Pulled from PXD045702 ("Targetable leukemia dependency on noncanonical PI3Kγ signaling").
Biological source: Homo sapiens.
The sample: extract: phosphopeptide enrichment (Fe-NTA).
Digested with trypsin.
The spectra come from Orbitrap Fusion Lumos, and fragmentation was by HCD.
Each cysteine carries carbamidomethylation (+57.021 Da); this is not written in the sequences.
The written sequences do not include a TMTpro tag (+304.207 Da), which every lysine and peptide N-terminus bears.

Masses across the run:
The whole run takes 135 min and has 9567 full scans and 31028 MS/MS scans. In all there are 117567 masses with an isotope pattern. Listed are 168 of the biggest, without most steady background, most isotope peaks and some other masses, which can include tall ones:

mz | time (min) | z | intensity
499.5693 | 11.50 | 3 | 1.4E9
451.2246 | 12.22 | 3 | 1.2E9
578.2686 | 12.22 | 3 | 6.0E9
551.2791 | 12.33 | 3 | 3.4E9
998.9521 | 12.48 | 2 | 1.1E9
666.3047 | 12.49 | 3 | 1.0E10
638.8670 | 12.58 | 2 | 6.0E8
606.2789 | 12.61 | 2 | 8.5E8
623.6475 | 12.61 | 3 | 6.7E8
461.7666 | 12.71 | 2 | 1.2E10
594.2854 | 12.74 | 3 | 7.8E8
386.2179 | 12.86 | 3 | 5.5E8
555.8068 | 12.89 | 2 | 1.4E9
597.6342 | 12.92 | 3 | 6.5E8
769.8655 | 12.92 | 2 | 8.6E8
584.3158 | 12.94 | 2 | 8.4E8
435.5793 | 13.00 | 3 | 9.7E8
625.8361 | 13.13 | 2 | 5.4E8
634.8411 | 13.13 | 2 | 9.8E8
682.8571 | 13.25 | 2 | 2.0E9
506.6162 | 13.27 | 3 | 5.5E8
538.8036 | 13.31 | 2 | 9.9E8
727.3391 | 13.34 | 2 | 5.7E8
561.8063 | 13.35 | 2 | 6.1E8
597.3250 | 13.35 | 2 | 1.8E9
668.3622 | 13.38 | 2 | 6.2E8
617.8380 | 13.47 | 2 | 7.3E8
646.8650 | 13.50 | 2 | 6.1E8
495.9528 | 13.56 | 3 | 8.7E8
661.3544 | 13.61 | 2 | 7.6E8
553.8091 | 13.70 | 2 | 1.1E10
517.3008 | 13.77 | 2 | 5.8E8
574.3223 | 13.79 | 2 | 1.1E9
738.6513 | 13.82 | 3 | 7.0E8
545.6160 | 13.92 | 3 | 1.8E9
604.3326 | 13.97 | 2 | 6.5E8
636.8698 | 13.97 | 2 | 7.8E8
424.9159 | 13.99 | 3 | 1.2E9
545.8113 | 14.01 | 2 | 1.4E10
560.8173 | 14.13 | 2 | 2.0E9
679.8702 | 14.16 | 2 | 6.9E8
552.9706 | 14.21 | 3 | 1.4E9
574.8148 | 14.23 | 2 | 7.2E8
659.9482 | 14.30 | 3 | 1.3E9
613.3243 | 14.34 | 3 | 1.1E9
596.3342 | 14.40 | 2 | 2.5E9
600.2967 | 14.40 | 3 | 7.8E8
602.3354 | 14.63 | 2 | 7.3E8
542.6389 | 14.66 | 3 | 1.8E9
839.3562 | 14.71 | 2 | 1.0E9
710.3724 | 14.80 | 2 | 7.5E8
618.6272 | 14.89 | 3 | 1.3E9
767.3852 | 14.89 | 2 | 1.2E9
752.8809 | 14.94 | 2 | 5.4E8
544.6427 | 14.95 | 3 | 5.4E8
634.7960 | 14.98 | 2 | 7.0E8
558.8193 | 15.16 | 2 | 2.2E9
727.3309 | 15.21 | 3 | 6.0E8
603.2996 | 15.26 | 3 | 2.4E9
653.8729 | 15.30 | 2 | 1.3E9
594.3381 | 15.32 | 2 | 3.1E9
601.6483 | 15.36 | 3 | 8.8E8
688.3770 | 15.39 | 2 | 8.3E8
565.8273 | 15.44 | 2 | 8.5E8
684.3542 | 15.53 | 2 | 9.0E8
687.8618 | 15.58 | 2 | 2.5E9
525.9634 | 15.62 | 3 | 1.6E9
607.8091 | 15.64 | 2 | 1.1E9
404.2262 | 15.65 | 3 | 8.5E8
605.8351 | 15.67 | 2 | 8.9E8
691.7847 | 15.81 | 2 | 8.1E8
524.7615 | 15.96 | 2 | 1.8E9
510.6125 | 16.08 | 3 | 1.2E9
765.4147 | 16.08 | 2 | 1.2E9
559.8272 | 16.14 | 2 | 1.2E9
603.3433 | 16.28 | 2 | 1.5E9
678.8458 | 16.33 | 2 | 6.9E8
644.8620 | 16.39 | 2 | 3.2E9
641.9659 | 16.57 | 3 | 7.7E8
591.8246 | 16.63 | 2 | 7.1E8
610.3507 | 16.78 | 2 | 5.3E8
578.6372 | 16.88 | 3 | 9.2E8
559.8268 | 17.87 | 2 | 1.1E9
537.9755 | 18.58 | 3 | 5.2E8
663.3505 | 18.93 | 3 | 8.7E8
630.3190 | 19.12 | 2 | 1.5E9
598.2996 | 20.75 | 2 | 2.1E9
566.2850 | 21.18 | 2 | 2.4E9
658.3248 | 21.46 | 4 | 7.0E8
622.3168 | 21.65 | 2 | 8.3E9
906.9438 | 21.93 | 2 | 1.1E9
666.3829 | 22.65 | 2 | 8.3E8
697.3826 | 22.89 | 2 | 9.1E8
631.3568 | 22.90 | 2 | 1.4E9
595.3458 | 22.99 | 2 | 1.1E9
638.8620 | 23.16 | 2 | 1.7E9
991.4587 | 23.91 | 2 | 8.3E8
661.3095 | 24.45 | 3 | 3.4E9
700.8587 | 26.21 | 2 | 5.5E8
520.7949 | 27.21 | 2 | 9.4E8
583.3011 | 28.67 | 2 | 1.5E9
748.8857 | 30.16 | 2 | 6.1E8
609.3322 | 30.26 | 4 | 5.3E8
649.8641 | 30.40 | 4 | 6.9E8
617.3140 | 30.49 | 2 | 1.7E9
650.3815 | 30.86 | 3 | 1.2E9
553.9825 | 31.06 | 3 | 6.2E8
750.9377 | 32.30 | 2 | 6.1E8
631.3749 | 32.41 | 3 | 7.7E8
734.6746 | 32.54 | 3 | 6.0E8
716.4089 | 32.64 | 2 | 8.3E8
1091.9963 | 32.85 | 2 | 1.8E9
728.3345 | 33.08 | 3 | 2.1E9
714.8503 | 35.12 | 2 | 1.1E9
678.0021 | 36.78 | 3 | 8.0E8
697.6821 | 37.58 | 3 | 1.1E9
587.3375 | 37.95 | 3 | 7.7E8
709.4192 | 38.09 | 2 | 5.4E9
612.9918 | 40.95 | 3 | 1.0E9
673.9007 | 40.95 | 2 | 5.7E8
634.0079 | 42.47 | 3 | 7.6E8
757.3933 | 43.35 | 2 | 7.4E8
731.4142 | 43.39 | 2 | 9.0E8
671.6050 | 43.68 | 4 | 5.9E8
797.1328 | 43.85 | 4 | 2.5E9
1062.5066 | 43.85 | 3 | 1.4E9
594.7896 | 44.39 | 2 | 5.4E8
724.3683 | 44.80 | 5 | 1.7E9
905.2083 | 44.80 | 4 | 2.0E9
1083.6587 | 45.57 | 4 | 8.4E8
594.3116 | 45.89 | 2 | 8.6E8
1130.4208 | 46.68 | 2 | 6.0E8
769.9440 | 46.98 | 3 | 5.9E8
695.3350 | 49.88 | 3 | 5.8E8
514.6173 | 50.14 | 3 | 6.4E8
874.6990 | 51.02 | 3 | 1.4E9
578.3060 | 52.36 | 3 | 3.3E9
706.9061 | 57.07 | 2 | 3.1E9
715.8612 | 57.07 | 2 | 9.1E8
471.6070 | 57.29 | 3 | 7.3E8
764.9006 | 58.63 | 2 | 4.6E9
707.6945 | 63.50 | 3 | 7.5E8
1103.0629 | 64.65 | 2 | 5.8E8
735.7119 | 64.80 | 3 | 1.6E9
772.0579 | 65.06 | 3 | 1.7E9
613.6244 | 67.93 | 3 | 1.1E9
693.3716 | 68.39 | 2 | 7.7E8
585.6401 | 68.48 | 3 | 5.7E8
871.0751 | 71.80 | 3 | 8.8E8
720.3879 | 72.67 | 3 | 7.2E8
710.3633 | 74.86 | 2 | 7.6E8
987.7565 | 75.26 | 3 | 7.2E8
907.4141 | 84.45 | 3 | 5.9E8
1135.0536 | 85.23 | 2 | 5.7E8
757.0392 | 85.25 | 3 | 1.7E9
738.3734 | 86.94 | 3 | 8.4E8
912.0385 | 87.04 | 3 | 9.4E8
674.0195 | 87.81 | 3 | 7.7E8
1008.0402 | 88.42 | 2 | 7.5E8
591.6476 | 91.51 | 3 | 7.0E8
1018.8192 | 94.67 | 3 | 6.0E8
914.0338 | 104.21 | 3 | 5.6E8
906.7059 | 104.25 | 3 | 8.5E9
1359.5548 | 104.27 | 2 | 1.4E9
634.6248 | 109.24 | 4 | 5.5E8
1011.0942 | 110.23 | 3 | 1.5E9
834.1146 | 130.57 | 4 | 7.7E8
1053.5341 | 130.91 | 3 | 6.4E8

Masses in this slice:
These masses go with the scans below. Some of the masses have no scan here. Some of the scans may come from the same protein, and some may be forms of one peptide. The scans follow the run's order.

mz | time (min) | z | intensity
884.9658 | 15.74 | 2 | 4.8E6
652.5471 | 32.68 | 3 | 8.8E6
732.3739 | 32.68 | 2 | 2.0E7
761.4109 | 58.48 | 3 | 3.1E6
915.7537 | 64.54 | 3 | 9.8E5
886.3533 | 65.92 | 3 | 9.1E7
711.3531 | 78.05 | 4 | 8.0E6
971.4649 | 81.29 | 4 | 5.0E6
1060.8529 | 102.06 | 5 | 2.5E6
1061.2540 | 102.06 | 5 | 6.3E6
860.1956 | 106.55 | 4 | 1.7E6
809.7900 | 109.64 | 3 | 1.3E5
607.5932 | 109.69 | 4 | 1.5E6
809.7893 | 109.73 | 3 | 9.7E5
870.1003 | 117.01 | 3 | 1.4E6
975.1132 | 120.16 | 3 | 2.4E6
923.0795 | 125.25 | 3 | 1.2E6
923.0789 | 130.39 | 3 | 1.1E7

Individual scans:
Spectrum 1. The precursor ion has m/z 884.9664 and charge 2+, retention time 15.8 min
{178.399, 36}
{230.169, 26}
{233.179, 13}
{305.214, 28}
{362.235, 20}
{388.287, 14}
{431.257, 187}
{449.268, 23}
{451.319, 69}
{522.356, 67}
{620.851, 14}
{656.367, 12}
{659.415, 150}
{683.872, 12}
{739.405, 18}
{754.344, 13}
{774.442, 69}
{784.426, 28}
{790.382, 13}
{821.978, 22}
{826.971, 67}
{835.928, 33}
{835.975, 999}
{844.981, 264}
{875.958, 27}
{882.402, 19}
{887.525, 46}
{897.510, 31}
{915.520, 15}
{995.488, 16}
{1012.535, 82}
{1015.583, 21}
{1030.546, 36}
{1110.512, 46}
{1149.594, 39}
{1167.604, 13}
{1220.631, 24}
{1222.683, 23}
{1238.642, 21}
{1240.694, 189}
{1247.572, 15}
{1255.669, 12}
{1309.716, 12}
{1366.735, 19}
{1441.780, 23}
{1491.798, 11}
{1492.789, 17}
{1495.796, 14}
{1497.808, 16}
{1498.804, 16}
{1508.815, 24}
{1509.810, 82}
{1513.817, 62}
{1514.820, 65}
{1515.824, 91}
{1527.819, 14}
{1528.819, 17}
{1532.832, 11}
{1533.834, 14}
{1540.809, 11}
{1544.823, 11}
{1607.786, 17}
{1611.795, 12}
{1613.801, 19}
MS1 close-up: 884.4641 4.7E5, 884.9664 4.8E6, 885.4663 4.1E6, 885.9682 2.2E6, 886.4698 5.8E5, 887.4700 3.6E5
Annotation:
m/z 451.32: y1
m/z 522.36: y2
m/z 659.42: y3
m/z 774.44: y4
m/z 887.53: y5
m/z 1015.58: y6
m/z 1240.69: y8
m/z 620.85: y8(2+)
m/z 362.24: b1
m/z 754.34: b4
m/z 882.40: b5
m/z 995.49: b6
m/z 1110.51: b7
m/z 1247.57: b8
m/z 1222.68: y8-18
m/z 1309.72: y9-98
m/z 431.26: b2-98
m/z 656.37: b4-98
m/z 784.43: b5-98
m/z 897.51: b6-98
m/z 1012.54: b7-98
m/z 1149.59: b8-98
m/z 1220.63: b9-98
m/z 835.98: precursor-98(2+)
m/z 875.96: precursor-18(2+)
m/z 305.21: tag ion
Assignment: GS[+79.9663]PQQIDHAK
Certainty: 99%

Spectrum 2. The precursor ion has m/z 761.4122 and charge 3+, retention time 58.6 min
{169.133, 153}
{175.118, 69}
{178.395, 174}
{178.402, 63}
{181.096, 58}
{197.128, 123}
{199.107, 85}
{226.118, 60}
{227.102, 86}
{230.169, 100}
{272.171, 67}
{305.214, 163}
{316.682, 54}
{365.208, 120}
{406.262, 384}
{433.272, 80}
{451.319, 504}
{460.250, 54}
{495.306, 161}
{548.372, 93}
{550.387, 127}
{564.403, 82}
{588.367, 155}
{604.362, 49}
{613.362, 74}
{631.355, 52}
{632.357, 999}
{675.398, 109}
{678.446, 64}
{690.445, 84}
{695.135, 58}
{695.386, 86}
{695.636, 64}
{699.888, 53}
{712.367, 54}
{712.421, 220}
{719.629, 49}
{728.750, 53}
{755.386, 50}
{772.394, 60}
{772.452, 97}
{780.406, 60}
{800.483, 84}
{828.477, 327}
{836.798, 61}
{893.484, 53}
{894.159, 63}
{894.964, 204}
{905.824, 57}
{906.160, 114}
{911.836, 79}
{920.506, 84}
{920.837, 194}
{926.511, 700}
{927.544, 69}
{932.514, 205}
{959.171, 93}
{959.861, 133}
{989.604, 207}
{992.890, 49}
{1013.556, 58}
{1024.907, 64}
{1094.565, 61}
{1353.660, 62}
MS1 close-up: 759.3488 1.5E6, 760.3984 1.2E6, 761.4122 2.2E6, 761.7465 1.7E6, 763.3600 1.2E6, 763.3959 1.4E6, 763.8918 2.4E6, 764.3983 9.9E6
Annotation: none
Assignment: unassigned

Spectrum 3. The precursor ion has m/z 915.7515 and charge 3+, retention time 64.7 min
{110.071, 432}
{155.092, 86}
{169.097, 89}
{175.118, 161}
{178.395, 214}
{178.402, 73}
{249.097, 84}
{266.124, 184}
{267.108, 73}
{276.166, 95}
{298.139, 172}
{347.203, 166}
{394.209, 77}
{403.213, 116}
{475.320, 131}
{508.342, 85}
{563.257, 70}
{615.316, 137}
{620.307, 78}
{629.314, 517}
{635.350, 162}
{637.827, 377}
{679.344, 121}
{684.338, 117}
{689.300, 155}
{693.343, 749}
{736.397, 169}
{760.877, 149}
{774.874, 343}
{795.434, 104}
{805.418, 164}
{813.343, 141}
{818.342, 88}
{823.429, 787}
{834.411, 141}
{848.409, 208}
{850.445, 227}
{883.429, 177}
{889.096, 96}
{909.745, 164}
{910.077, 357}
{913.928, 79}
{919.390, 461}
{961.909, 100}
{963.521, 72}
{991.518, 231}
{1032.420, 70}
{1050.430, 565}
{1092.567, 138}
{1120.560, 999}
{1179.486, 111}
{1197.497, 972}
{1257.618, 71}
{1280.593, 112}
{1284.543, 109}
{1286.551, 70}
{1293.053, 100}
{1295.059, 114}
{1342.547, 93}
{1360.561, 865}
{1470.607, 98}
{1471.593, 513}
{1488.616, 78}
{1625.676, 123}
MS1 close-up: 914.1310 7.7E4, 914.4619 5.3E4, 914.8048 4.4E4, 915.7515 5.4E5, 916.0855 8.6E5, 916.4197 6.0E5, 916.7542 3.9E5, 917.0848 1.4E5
Annotation:
m/z 175.12: y1
m/z 276.17: y2
m/z 347.20: y3
m/z 689.30: y5
m/z 818.34: y6
m/z 919.39: y7
m/z 1050.43: y8
m/z 1197.50: y9
m/z 1360.56: y10
m/z 1488.62: y11
m/z 1625.68: y12
m/z 813.34: y12(2+)
m/z 961.91: y15(2+)
m/z 475.32: b2
m/z 635.35: b3
m/z 736.40: b4
m/z 823.43: b5
m/z 991.52: b7
m/z 1120.56: b8
m/z 1257.62: b9
m/z 629.31: b9(2+)
m/z 693.34: b10(2+)
m/z 774.87: b11(2+)
m/z 848.41: b12(2+)
m/z 913.93: b13(2+)
m/z 1032.42: y8-18
m/z 1179.49: y9-18
m/z 1342.55: y10-18
m/z 1470.61: y11-18
m/z 1471.59: y11-17
m/z 805.42: b5-18
m/z 620.31: b9-18(2+)
m/z 684.34: b10-18(2+)
m/z 795.43: a5
m/z 963.52: a7
m/z 1092.57: a8
m/z 909.75: precursor-18(3+)
m/z 910.08: precursor-17(3+)
m/z 169.10: int. PA
m/z 249.10: int. EH-18
m/z 266.12: int. HQ
m/z 267.11: int. EH
m/z 298.14: int. PAE
m/z 563.26: int. PAEHQ
m/z 110.07: H immonium
Assignment: GLCTSPAEHQYFMTEY[+79.9663]VATR
Certainty: 99%

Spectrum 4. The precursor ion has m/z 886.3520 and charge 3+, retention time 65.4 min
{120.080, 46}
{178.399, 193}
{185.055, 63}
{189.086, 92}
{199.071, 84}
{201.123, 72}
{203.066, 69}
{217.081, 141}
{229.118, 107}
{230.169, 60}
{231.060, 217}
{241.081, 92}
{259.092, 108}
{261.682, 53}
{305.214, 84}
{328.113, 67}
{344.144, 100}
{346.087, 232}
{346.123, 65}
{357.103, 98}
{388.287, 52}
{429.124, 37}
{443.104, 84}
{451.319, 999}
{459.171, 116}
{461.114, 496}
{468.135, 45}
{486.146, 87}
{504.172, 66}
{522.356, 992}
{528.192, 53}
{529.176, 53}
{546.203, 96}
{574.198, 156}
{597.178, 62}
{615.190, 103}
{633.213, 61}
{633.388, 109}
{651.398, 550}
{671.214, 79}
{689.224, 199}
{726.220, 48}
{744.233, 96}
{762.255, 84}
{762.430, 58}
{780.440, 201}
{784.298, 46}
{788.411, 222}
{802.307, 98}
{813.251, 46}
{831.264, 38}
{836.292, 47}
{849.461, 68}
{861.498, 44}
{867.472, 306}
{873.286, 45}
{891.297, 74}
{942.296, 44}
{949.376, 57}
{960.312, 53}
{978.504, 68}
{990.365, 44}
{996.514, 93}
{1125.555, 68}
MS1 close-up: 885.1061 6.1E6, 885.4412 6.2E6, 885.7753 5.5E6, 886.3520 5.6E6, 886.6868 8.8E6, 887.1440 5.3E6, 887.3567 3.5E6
Annotation: none
Assignment: no peptide assigned

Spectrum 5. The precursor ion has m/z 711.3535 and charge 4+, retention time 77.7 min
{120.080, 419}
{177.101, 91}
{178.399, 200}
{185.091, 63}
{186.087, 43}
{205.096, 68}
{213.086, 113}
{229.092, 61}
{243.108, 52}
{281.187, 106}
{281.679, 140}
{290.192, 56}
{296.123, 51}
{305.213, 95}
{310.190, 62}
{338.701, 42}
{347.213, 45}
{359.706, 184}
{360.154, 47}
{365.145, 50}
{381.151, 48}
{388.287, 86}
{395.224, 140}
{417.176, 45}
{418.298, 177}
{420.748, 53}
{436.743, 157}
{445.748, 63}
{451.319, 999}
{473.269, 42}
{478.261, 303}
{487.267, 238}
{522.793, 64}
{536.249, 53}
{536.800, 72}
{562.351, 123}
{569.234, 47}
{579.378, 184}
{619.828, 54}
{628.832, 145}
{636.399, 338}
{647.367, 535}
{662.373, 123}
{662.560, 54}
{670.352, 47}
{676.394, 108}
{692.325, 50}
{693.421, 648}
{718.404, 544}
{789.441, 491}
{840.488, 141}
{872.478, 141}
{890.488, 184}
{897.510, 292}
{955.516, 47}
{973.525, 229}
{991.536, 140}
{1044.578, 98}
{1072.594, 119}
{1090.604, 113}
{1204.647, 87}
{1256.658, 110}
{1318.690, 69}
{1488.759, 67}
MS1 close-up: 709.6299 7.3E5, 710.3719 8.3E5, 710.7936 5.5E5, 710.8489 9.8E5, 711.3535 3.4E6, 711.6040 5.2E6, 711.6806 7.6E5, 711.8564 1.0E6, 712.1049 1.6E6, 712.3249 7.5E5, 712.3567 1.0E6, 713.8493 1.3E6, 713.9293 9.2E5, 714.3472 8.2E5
Annotation:
m/z 451.32: y1
m/z 579.38: y2
m/z 290.19: y2(2+)
m/z 636.40: y3
m/z 693.42: y4
m/z 347.21: y4(2+)
m/z 840.49: y5
m/z 420.75: y5(2+)
m/z 897.51: y6
m/z 1044.58: y7
m/z 522.79: y7(2+)
m/z 1256.66: y9
m/z 628.83: y9(2+)
m/z 418.30: b1
m/z 647.37: b4
m/z 718.40: b5
m/z 789.44: b6
m/z 890.49: b7
m/z 991.54: b8
m/z 1090.60: b9
m/z 1204.65: b10
m/z 1318.69: b11
m/z 562.35: y2-17
m/z 281.68: y2-17(2+)
m/z 310.19: y3-17(2+)
m/z 676.39: y4-17
m/z 338.70: y4-17(2+)
m/z 619.83: y9-18(2+)
m/z 670.35: y10-98(2+)
m/z 872.48: b7-18
m/z 973.53: b8-18
m/z 1072.59: b9-18
m/z 1488.76: b13-98
m/z 177.10: int. FG-28
m/z 185.09: int. PD-28
m/z 186.09: int. GQ
m/z 205.10: int. FG
m/z 213.09: int. PD
m/z 229.09: int. NN
m/z 243.11: int. GGQ
m/z 360.15: int. PDF
m/z 417.18: int. PDFG
m/z 120.08: F immonium
m/z 305.21: tag ion
Assignment: IGGDAATTVNNST[+79.9663]PDFGFGGQK
Certainty: 85%
Competing matches: IGGDAATTVNNS[+79.9663]TPDFGFGGQK (15%)
Localization is not certain.

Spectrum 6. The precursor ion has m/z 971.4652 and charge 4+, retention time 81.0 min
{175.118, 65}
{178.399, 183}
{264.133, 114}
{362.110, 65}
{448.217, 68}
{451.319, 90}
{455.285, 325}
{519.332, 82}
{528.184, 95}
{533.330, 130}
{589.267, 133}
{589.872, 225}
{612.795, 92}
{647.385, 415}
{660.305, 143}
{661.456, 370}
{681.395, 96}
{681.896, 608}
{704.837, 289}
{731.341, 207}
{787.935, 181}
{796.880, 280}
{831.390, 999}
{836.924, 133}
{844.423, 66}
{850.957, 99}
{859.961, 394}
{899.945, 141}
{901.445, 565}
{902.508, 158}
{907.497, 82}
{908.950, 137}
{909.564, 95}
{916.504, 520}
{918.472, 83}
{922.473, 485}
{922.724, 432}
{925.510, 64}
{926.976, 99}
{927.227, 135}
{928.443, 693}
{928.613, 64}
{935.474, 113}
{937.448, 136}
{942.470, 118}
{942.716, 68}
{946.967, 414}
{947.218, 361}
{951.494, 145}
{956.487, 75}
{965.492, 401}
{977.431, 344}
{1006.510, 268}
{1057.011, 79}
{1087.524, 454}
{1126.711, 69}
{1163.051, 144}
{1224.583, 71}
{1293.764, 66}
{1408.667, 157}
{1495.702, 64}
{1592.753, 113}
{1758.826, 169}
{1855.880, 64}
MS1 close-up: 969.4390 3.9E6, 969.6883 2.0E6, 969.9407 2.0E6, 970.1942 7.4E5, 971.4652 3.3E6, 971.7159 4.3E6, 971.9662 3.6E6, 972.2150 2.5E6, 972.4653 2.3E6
Annotation:
m/z 175.12: y1
m/z 589.27: y7
m/z 660.31: y8
m/z 731.34: y9
m/z 844.42: y10
m/z 901.45: y11
m/z 1087.52: y12
m/z 1224.58: y13
m/z 612.80: y13(2+)
m/z 1408.67: y15
m/z 704.84: y15(2+)
m/z 1495.70: y16
m/z 1592.75: y17
m/z 796.88: y17(2+)
m/z 977.43: y20(2+)
m/z 909.56: b3
m/z 455.29: b3(2+)
m/z 533.33: b5(2+)
m/z 589.87: b6(2+)
m/z 1293.76: b7
m/z 647.39: b7(2+)
m/z 836.92: b10(2+)
m/z 908.95: b12(2+)
m/z 965.49: b13(2+)
m/z 831.39: y18-98(2+)
m/z 1758.83: y19-98
m/z 1855.88: y20-98
m/z 928.44: y20-98(2+)
m/z 1057.01: y23-98(2+)
m/z 1163.05: y25-98(2+)
m/z 681.90: b8-98(2+)
m/z 787.94: b10-98(2+)
m/z 859.96: b12-98(2+)
m/z 899.95: b12-18(2+)
m/z 916.50: b13-98(2+)
m/z 956.49: b13-18(2+)
m/z 946.97: precursor-98(4+)
m/z 362.11: int. PPS[+79.9663]
m/z 947.22: precursor-98(4+) isotope
Assignment: KGDGVLDS[+79.9663]PDSGLPPS[+79.9663]PSPSHWGLAAGGGGGER
Certainty: 99%

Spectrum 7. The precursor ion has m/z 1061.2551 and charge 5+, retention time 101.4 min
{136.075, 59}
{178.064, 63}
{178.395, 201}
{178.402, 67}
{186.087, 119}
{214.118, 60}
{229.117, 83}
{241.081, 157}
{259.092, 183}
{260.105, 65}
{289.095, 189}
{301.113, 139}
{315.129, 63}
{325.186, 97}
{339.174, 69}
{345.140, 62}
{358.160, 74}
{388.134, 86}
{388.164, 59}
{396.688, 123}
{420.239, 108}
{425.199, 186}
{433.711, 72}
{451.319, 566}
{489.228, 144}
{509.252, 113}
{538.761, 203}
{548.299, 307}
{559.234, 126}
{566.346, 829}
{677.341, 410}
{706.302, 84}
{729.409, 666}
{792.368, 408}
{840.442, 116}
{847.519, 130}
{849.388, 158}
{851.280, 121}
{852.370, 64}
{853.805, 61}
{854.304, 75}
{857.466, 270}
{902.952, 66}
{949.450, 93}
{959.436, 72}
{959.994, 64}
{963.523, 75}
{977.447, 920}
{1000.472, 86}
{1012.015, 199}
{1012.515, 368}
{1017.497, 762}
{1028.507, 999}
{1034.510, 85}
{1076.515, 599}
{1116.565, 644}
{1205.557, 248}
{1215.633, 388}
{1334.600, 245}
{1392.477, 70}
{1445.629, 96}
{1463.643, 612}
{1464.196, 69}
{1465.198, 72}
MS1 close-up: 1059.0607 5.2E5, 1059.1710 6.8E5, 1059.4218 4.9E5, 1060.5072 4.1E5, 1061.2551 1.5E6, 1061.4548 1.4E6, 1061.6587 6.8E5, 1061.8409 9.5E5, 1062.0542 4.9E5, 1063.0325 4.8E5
Annotation:
m/z 451.32: y1
m/z 566.35: y2
m/z 729.41: y3
m/z 857.47: y4
m/z 1017.50: y5
m/z 509.25: y5(2+)
m/z 1116.57: y6
m/z 1215.63: y7
m/z 420.24: b1
m/z 548.30: b3
m/z 677.34: b4
m/z 792.37: b5
m/z 849.39: b6
m/z 977.45: b7
m/z 1076.52: b8
m/z 1205.56: b9
m/z 1334.60: b10
m/z 1463.64: b11
m/z 840.44: y4-17
m/z 1000.47: y5-17
m/z 959.44: b7-18
m/z 1445.63: b11-18
m/z 949.45: a7
m/z 186.09: int. GQ
m/z 214.12: int. NV
m/z 229.12: int. VE
m/z 241.08: int. EE-18
m/z 259.09: int. EE
m/z 260.11: int. VC
m/z 289.10: int. CQ
m/z 301.11: int. DGQ
m/z 315.13: int. EGQ
m/z 325.19: int. PLN
m/z 345.14: int. TEN
m/z 358.16: int. VEE
m/z 388.13: int. EEE
m/z 388.16: int. VCQ
m/z 136.08: Y immonium
Assignment: DGAEDGQVEEEPLNS[+79.9663]EDDVS[+79.9663]DEEGQELFDTENVVVCQYDK via the M+2 peak
Certainty: 50%
Competing matches: DGAEDGQVEEEPLNS[+79.9663]EDDVSDEEGQELFDT[+79.9663]ENVVVCQYDK via the M+2 peak (20%); DGAEDGQVEEEPLNSEDDVS[+79.9663]DEEGQELFDT[+79.9663]ENVVVCQYDK via the M+2 peak (15%)
Localization is not certain.

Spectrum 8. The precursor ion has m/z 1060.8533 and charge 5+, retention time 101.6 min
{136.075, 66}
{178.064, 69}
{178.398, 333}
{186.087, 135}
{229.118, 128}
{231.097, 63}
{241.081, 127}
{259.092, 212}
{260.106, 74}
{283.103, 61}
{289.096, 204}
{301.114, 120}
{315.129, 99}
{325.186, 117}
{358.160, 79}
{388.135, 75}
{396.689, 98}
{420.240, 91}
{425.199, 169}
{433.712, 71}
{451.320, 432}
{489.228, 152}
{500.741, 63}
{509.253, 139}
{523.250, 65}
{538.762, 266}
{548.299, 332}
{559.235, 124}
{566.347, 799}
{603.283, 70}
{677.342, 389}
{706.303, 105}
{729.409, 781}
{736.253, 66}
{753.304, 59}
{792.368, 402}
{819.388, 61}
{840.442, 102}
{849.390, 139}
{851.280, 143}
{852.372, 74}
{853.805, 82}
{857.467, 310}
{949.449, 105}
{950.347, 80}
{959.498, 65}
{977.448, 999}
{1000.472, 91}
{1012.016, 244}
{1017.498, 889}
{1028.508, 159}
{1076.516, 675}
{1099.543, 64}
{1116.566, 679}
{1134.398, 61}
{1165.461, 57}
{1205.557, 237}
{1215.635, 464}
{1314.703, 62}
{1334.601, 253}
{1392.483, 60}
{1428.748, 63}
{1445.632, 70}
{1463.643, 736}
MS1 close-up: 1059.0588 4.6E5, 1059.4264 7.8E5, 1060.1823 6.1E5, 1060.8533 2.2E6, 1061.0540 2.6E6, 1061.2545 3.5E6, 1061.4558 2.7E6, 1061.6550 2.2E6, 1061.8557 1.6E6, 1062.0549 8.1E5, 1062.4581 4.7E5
Annotation:
m/z 451.32: y1
m/z 566.35: y2
m/z 729.41: y3
m/z 857.47: y4
m/z 1017.50: y5
m/z 509.25: y5(2+)
m/z 1116.57: y6
m/z 1215.64: y7
m/z 1314.70: y8
m/z 1428.75: y9
m/z 420.24: b1
m/z 548.30: b3
m/z 677.34: b4
m/z 792.37: b5
m/z 849.39: b6
m/z 977.45: b7
m/z 1076.52: b8
m/z 1205.56: b9
m/z 1334.60: b10
m/z 1463.64: b11
m/z 840.44: y4-17
m/z 1000.47: y5-17
m/z 500.74: y5-17(2+)
m/z 1099.54: y6-17
m/z 1445.63: b11-18
m/z 949.45: a7
m/z 186.09: int. GQ
m/z 229.12: int. VE
m/z 231.10: int. TE
m/z 241.08: int. EE-18
m/z 259.09: int. EE
m/z 260.11: int. VC
m/z 289.10: int. CQ
m/z 301.11: int. DGQ
m/z 315.13: int. EGQ
m/z 325.19: int. PLN
m/z 358.16: int. VEE
m/z 388.14: int. EEE
m/z 736.25: int. PLNS[+79.9663]ED
m/z 136.08: Y immonium
Assignment: DGAEDGQVEEEPLNS[+79.9663]EDDVS[+79.9663]DEEGQELFDTENVVVCQYDK
Certainty: 60%
Competing matches: DGAEDGQVEEEPLNS[+79.9663]EDDVSDEEGQELFDT[+79.9663]ENVVVCQYDK (15%); DGAEDGQVEEEPLNSEDDVS[+79.9663]DEEGQELFDT[+79.9663]ENVVVCQYDK (15%)
Localization is not certain.

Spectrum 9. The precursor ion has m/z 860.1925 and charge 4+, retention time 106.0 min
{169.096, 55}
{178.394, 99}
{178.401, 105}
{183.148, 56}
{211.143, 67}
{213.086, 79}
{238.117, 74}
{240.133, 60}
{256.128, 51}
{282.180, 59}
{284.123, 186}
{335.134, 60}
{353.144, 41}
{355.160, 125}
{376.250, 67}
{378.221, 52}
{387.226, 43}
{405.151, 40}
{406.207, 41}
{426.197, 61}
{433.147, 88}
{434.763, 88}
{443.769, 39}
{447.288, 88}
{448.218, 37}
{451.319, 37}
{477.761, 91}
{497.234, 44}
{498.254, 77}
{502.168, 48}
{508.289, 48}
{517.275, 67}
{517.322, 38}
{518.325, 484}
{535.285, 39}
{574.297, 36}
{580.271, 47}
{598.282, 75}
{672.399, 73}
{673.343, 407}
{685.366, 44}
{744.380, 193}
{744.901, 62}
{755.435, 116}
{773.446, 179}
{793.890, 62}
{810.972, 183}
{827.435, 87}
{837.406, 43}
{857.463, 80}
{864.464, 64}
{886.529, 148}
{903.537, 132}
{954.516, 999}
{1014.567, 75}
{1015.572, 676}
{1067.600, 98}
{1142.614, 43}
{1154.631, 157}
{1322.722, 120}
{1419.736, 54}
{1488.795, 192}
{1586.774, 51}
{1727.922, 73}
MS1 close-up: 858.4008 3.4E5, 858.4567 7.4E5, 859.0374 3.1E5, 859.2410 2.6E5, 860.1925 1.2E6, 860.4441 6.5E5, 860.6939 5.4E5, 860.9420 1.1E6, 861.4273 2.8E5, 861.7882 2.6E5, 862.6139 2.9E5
Annotation:
m/z 673.34: y6
m/z 744.38: y7
m/z 857.46: y8
m/z 954.52: y9
m/z 477.76: y9(2+)
m/z 1067.60: y10
m/z 1154.63: y11
m/z 1322.72: y13
m/z 1586.77: y15
m/z 793.89: y15(2+)
m/z 376.25: b1
m/z 447.29: b2
m/z 518.33: b3
m/z 672.40: b5
m/z 773.45: b6
m/z 886.53: b7
m/z 1015.57: b8
m/z 1488.80: y15-98
m/z 744.90: y15-98(2+)
m/z 1727.92: y18-98
m/z 864.46: y18-98(2+)
m/z 755.44: b6-18
m/z 169.10: int. AP
m/z 183.15: int. LP-28
m/z 211.14: int. LP
m/z 213.09: int. PD
m/z 238.12: int. PGT-18
m/z 240.13: int. AAP
m/z 256.13: int. PGT
m/z 282.18: int. PLA
m/z 284.12: int. PDA
m/z 355.16: int. PDAA
m/z 426.20: int. PDAAA
m/z 433.15: int. APS[+79.9663]P
m/z 497.23: int. PDAAAA
m/z 498.25: int. PGTLE
Assignment: AAAPGTLEPDAAAATPAAPS[+79.9663]PASLPLAPGCALR
Certainty: 99%

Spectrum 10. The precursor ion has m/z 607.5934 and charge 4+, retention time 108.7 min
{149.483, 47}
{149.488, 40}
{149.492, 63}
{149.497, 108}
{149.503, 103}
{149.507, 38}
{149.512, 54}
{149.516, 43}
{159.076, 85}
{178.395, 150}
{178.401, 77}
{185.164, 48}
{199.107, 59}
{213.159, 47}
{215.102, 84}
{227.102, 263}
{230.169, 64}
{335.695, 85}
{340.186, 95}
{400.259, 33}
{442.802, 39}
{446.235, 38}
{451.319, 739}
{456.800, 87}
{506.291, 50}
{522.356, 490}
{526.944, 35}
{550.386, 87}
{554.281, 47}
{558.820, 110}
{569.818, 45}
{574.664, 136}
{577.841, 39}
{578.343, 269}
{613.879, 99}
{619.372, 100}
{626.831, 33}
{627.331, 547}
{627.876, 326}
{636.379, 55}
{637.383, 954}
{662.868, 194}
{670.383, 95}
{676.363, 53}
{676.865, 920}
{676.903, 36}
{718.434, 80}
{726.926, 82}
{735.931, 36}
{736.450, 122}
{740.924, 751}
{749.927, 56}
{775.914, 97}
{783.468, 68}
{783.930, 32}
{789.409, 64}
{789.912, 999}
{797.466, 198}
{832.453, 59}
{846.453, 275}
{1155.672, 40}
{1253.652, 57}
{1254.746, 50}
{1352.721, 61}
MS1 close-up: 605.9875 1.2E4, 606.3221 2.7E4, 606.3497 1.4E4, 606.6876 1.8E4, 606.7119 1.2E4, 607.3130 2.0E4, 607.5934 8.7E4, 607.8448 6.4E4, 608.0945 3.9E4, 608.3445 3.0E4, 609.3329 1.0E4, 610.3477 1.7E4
Annotation:
m/z 451.32: y1
m/z 522.36: y2
m/z 637.38: y3
m/z 736.45: y4
m/z 569.82: b7(2+)
m/z 1253.65: b8
m/z 627.33: b8(2+)
m/z 1352.72: b9
m/z 676.87: b9(2+)
m/z 789.91: b11(2+)
m/z 846.45: b12(2+)
m/z 619.37: y3-18
m/z 718.43: y4-18
m/z 400.26: b5-98(2+)
m/z 456.80: b6-98(2+)
m/z 1155.67: b8-98
m/z 578.34: b8-98(2+)
m/z 1254.75: b9-98
m/z 627.88: b9-98(2+)
m/z 740.92: b11-98(2+)
m/z 797.47: b12-98(2+)
m/z 185.16: int. LV-28
m/z 199.11: int. PE-28
m/z 213.16: int. LV
m/z 215.10: int. DV
m/z 227.10: int. PE
m/z 340.19: int. PEL
m/z 554.28: int. PELVD
Assignment: VGRLS[+79.9663]LQDVPELVDAK
Certainty: 99%

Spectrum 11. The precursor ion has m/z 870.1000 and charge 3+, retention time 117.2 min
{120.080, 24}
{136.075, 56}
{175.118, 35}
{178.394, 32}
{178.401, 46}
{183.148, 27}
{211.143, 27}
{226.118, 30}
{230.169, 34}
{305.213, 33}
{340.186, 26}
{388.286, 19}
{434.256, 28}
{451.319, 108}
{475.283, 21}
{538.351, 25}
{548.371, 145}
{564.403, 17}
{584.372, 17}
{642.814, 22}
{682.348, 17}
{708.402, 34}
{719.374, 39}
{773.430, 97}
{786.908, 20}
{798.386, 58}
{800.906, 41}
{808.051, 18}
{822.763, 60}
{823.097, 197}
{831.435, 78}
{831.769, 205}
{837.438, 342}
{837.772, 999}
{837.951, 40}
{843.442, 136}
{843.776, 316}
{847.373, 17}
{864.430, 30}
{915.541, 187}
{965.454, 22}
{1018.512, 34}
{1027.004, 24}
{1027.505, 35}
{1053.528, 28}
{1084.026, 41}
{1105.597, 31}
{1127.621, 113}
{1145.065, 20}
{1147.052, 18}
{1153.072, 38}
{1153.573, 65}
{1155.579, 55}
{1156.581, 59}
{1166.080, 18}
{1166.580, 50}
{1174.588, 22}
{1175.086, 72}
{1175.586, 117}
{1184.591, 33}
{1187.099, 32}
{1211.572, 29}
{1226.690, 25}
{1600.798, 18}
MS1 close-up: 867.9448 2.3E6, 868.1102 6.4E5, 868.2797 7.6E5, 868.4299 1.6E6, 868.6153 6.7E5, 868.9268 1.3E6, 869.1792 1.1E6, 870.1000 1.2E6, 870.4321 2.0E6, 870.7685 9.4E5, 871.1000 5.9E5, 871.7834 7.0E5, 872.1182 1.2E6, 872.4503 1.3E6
Annotation:
m/z 175.12: y1
m/z 915.54: y9
m/z 1127.62: y11
m/z 1226.69: y12
m/z 773.43: y14(2+)
m/z 837.95: y15(2+)
m/z 1018.51: y18(2+)
m/z 847.37: b11(2+)
m/z 475.28: b2-98
m/z 965.45: b6-98
m/z 642.81: b8-98(2+)
m/z 798.39: b11-98(2+)
m/z 1027.00: b16-98(2+)
m/z 837.44: precursor-98(3+)
m/z 136.08: Y immonium
m/z 305.21: tag ion
m/z 837.77: precursor-98(3+) isotope
m/z 1027.51: b16-98(2+) isotope
Assignment: TS[+79.9663]MTEEYRVPDGMVGLIIGR
Certainty: 65%
Competing matches: T[+79.9663]SMTEEYRVPDGMVGLIIGR (20%); TSMT[+79.9663]EEYRVPDGMVGLIIGR (5%)
Localization is not certain.

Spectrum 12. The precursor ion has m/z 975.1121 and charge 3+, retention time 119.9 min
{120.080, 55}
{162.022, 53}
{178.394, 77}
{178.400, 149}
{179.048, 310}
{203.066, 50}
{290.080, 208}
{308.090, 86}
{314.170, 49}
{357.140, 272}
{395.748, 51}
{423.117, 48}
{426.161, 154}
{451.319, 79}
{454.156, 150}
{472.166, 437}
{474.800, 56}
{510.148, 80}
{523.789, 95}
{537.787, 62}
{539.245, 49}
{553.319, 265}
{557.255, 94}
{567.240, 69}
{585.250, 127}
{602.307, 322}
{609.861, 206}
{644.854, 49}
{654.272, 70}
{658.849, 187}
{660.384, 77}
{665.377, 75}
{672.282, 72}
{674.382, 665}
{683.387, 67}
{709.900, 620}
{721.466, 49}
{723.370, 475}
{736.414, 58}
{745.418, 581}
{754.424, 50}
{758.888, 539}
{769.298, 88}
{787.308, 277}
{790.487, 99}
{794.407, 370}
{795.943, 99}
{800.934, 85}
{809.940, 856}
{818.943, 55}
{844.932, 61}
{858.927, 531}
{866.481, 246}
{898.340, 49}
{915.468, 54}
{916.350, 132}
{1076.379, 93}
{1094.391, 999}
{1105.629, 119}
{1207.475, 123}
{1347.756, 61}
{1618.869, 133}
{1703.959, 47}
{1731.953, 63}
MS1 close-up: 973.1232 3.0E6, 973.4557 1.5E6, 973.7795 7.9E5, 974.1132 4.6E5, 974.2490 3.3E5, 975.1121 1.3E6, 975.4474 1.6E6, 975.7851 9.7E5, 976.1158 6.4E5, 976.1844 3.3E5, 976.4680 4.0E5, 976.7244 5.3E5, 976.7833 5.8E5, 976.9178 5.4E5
Annotation:
m/z 179.05: y1
m/z 308.09: y2
m/z 423.12: y3
m/z 510.15: y4
m/z 1094.39: y10
m/z 1207.48: y11
m/z 721.47: b3
m/z 537.79: b6(2+)
m/z 602.31: b7(2+)
m/z 658.85: b8(2+)
m/z 723.37: b9(2+)
m/z 758.89: b10(2+)
m/z 794.41: b11(2+)
m/z 858.93: b12(2+)
m/z 915.47: b13(2+)
m/z 290.08: y2-18
m/z 1076.38: y10-18
m/z 790.49: b4-98
m/z 395.75: b4-98(2+)
m/z 1105.63: b7-98
m/z 553.32: b7-98(2+)
m/z 609.86: b8-98(2+)
m/z 1347.76: b9-98
m/z 674.38: b9-98(2+)
m/z 709.90: b10-98(2+)
m/z 745.42: b11-98(2+)
m/z 1618.87: b12-98
m/z 809.94: b12-98(2+)
m/z 1731.95: b13-98
m/z 866.48: b13-98(2+)
m/z 203.07: int. SD
m/z 314.17: int. LEA
m/z 357.14: int. PGSD
m/z 472.17: int. PGSDD
m/z 585.25: int. PGSDDL
m/z 120.08: F immonium
Assignment: RFLS[+79.9663]SVELEAAELPGSDDLSDEC
Certainty: 85%
Competing matches: RFLSS[+79.9663]VELEAAELPGSDDLSDEC (15%)
Localization is not certain.

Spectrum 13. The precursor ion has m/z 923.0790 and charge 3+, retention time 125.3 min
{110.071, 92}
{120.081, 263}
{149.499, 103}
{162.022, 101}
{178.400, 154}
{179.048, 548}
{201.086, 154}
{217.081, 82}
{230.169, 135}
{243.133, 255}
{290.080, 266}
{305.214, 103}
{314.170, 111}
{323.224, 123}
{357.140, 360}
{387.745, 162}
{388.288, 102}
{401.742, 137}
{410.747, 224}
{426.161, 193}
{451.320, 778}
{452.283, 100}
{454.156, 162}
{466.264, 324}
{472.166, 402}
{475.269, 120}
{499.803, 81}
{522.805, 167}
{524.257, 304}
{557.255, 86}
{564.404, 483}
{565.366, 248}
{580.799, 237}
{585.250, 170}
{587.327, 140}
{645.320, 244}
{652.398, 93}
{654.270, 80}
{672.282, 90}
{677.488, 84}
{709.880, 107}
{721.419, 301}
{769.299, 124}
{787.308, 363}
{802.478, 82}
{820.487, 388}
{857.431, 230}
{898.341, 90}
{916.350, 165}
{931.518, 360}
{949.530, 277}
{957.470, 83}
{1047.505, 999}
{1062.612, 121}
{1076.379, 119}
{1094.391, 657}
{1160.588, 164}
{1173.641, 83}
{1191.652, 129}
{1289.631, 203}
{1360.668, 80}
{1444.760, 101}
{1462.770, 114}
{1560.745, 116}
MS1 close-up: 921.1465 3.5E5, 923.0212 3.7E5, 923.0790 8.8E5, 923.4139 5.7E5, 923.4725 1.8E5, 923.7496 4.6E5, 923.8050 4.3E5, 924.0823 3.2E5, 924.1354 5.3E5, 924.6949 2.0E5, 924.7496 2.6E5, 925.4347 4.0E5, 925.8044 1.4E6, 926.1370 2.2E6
Against scan 12, this peptide measures about 156.10 Da lighter. Recurring here: that scan's y1 and y10. Shifted by that mass: that scan's b3 to 565.37 (b2 here).
Annotation:
m/z 179.05: y1
m/z 1094.39: y10
m/z 452.28: b1
m/z 565.37: b2
m/z 652.40: b3
m/z 1047.51: b6
m/z 1160.59: b7
m/z 1289.63: b8
m/z 1360.67: b9
m/z 1560.75: b11
m/z 290.08: y2-18
m/z 1076.38: y10-18
m/z 721.42: b4-98
m/z 820.49: b5-98
m/z 949.53: b6-98
m/z 1062.61: b7-98
m/z 1191.65: b8-98
m/z 1462.77: b11-98
m/z 314.17: int. LEA
m/z 357.14: int. PGSD
m/z 472.17: int. PGSDD
m/z 585.25: int. PGSDDL
m/z 120.08: F immonium
m/z 305.21: tag ion
Assignment: FLSS[+79.9663]VELEAAELPGSDDLSDEC
Certainty: 98%

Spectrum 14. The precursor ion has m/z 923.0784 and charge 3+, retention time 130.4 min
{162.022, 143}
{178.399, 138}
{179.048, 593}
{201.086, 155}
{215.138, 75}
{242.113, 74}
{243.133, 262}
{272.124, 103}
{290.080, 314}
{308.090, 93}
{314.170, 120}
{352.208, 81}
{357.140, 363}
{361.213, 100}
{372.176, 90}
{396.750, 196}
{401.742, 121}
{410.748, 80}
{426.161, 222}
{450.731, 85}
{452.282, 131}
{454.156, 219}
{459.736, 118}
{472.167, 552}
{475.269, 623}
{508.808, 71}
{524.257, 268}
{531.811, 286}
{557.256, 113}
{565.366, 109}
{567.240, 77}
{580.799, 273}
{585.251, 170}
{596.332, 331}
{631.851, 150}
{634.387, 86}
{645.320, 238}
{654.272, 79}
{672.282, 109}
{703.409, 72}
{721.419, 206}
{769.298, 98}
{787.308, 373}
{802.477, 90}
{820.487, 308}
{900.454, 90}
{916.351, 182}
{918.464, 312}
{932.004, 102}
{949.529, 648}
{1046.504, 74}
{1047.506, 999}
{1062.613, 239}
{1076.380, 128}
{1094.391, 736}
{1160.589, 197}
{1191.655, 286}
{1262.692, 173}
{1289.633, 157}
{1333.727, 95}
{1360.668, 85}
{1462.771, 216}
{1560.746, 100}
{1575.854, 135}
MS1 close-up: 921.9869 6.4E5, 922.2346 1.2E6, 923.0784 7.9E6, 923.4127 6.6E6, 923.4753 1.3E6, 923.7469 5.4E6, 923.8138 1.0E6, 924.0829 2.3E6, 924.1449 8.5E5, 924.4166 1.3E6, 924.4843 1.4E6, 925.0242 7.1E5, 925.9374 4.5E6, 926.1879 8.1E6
Same precursor as scan 13, but 5 min later. A modification may sit on another residue here, which would move the fragments between the two sites. Recurring here: that scan's b2, b6, b7, b8, b9, b11, y1 and y10.
Annotation:
m/z 179.05: y1
m/z 308.09: y2
m/z 1094.39: y10
m/z 452.28: b1
m/z 565.37: b2
m/z 918.46: b5
m/z 1047.51: b6
m/z 1160.59: b7
m/z 1289.63: b8
m/z 1360.67: b9
m/z 1560.75: b11
m/z 290.08: y2-18
m/z 1076.38: y10-18
m/z 634.39: b3-98
m/z 721.42: b4-98
m/z 820.49: b5-98
m/z 900.45: b5-18
m/z 949.53: b6-98
m/z 1062.61: b7-98
m/z 1191.66: b8-98
m/z 1262.69: b9-98
m/z 1333.73: b10-98
m/z 1462.77: b11-98
m/z 1575.85: b12-98
m/z 201.09: int. EA
m/z 215.14: int. EL-28
m/z 242.11: int. PGS
m/z 243.13: int. EL
m/z 272.12: int. EAA
m/z 314.17: int. LEA
m/z 357.14: int. PGSD
m/z 372.18: int. ELE
m/z 472.17: int. PGSDD
m/z 585.25: int. PGSDDL
Assignment: FLS[+79.9663]SVELEAAELPGSDDLSDEC
Certainty: 90%
Competing matches: FLSS[+79.9663]VELEAAELPGSDDLSDEC (5%)
Localization is not certain.

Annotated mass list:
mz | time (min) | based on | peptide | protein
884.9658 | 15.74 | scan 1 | GS[+79.9663]PQQIDHAK | KHSRP
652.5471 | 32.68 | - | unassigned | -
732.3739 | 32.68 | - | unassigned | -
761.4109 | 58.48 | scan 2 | unassigned | -
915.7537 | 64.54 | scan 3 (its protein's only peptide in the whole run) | GLCTSPAEHQYFMTEY[+79.9663]VATR | MAPK7 (rests on one peptide)
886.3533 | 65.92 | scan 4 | unassigned | -
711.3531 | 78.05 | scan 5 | IGGDAATTVNNST[+79.9663]PDFGFGGQK (site uncertain) | KHSRP
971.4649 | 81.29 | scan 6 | KGDGVLDS[+79.9663]PDSGLPPS[+79.9663]PSPSHWGLAAGGGGGER | RFLNB
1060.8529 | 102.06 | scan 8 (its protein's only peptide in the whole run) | DGAEDGQVEEEPLNS[+79.9663]EDDVS[+79.9663]DEEGQELFDTENVVVCQYDK (site uncertain) | GTF2A1 (rests on one peptide)
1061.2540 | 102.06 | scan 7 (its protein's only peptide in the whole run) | DGAEDGQVEEEPLNS[+79.9663]EDDVS[+79.9663]DEEGQELFDTENVVVCQYDK via the M+2 peak (site uncertain) | GTF2A1 (rests on one peptide)
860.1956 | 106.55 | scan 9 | AAAPGTLEPDAAAATPAAPS[+79.9663]PASLPLAPGCALR | RFLNB
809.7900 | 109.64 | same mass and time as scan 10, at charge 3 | VGRLS[+79.9663]LQDVPELVDAK | RFLNB
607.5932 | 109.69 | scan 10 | VGRLS[+79.9663]LQDVPELVDAK | RFLNB
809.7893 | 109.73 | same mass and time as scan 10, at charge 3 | VGRLS[+79.9663]LQDVPELVDAK | RFLNB
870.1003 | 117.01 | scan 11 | TS[+79.9663]MTEEYRVPDGMVGLIIGR (site uncertain) | KHSRP
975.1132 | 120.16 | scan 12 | RFLS[+79.9663]SVELEAAELPGSDDLSDEC (site uncertain) | RFLNB
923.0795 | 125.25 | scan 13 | FLSS[+79.9663]VELEAAELPGSDDLSDEC | RFLNB
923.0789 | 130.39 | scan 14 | FLS[+79.9663]SVELEAAELPGSDDLSDEC (site uncertain) | RFLNB

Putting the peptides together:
- Scans 1, 5 and 11: 3 peptides of Far upstream element-binding protein 2 (KHSRP, Q92945). These scans cover residues 88-109, 143-162 and 479-488 of its 711 residues.
- Scans 6, 9, 10, 12, 13 and 14: 5 peptides of Refilin-B (RFLNB, Q8N5W9). These scans cover residues 2-17, 19-84 and 192-214 of its 214 residues.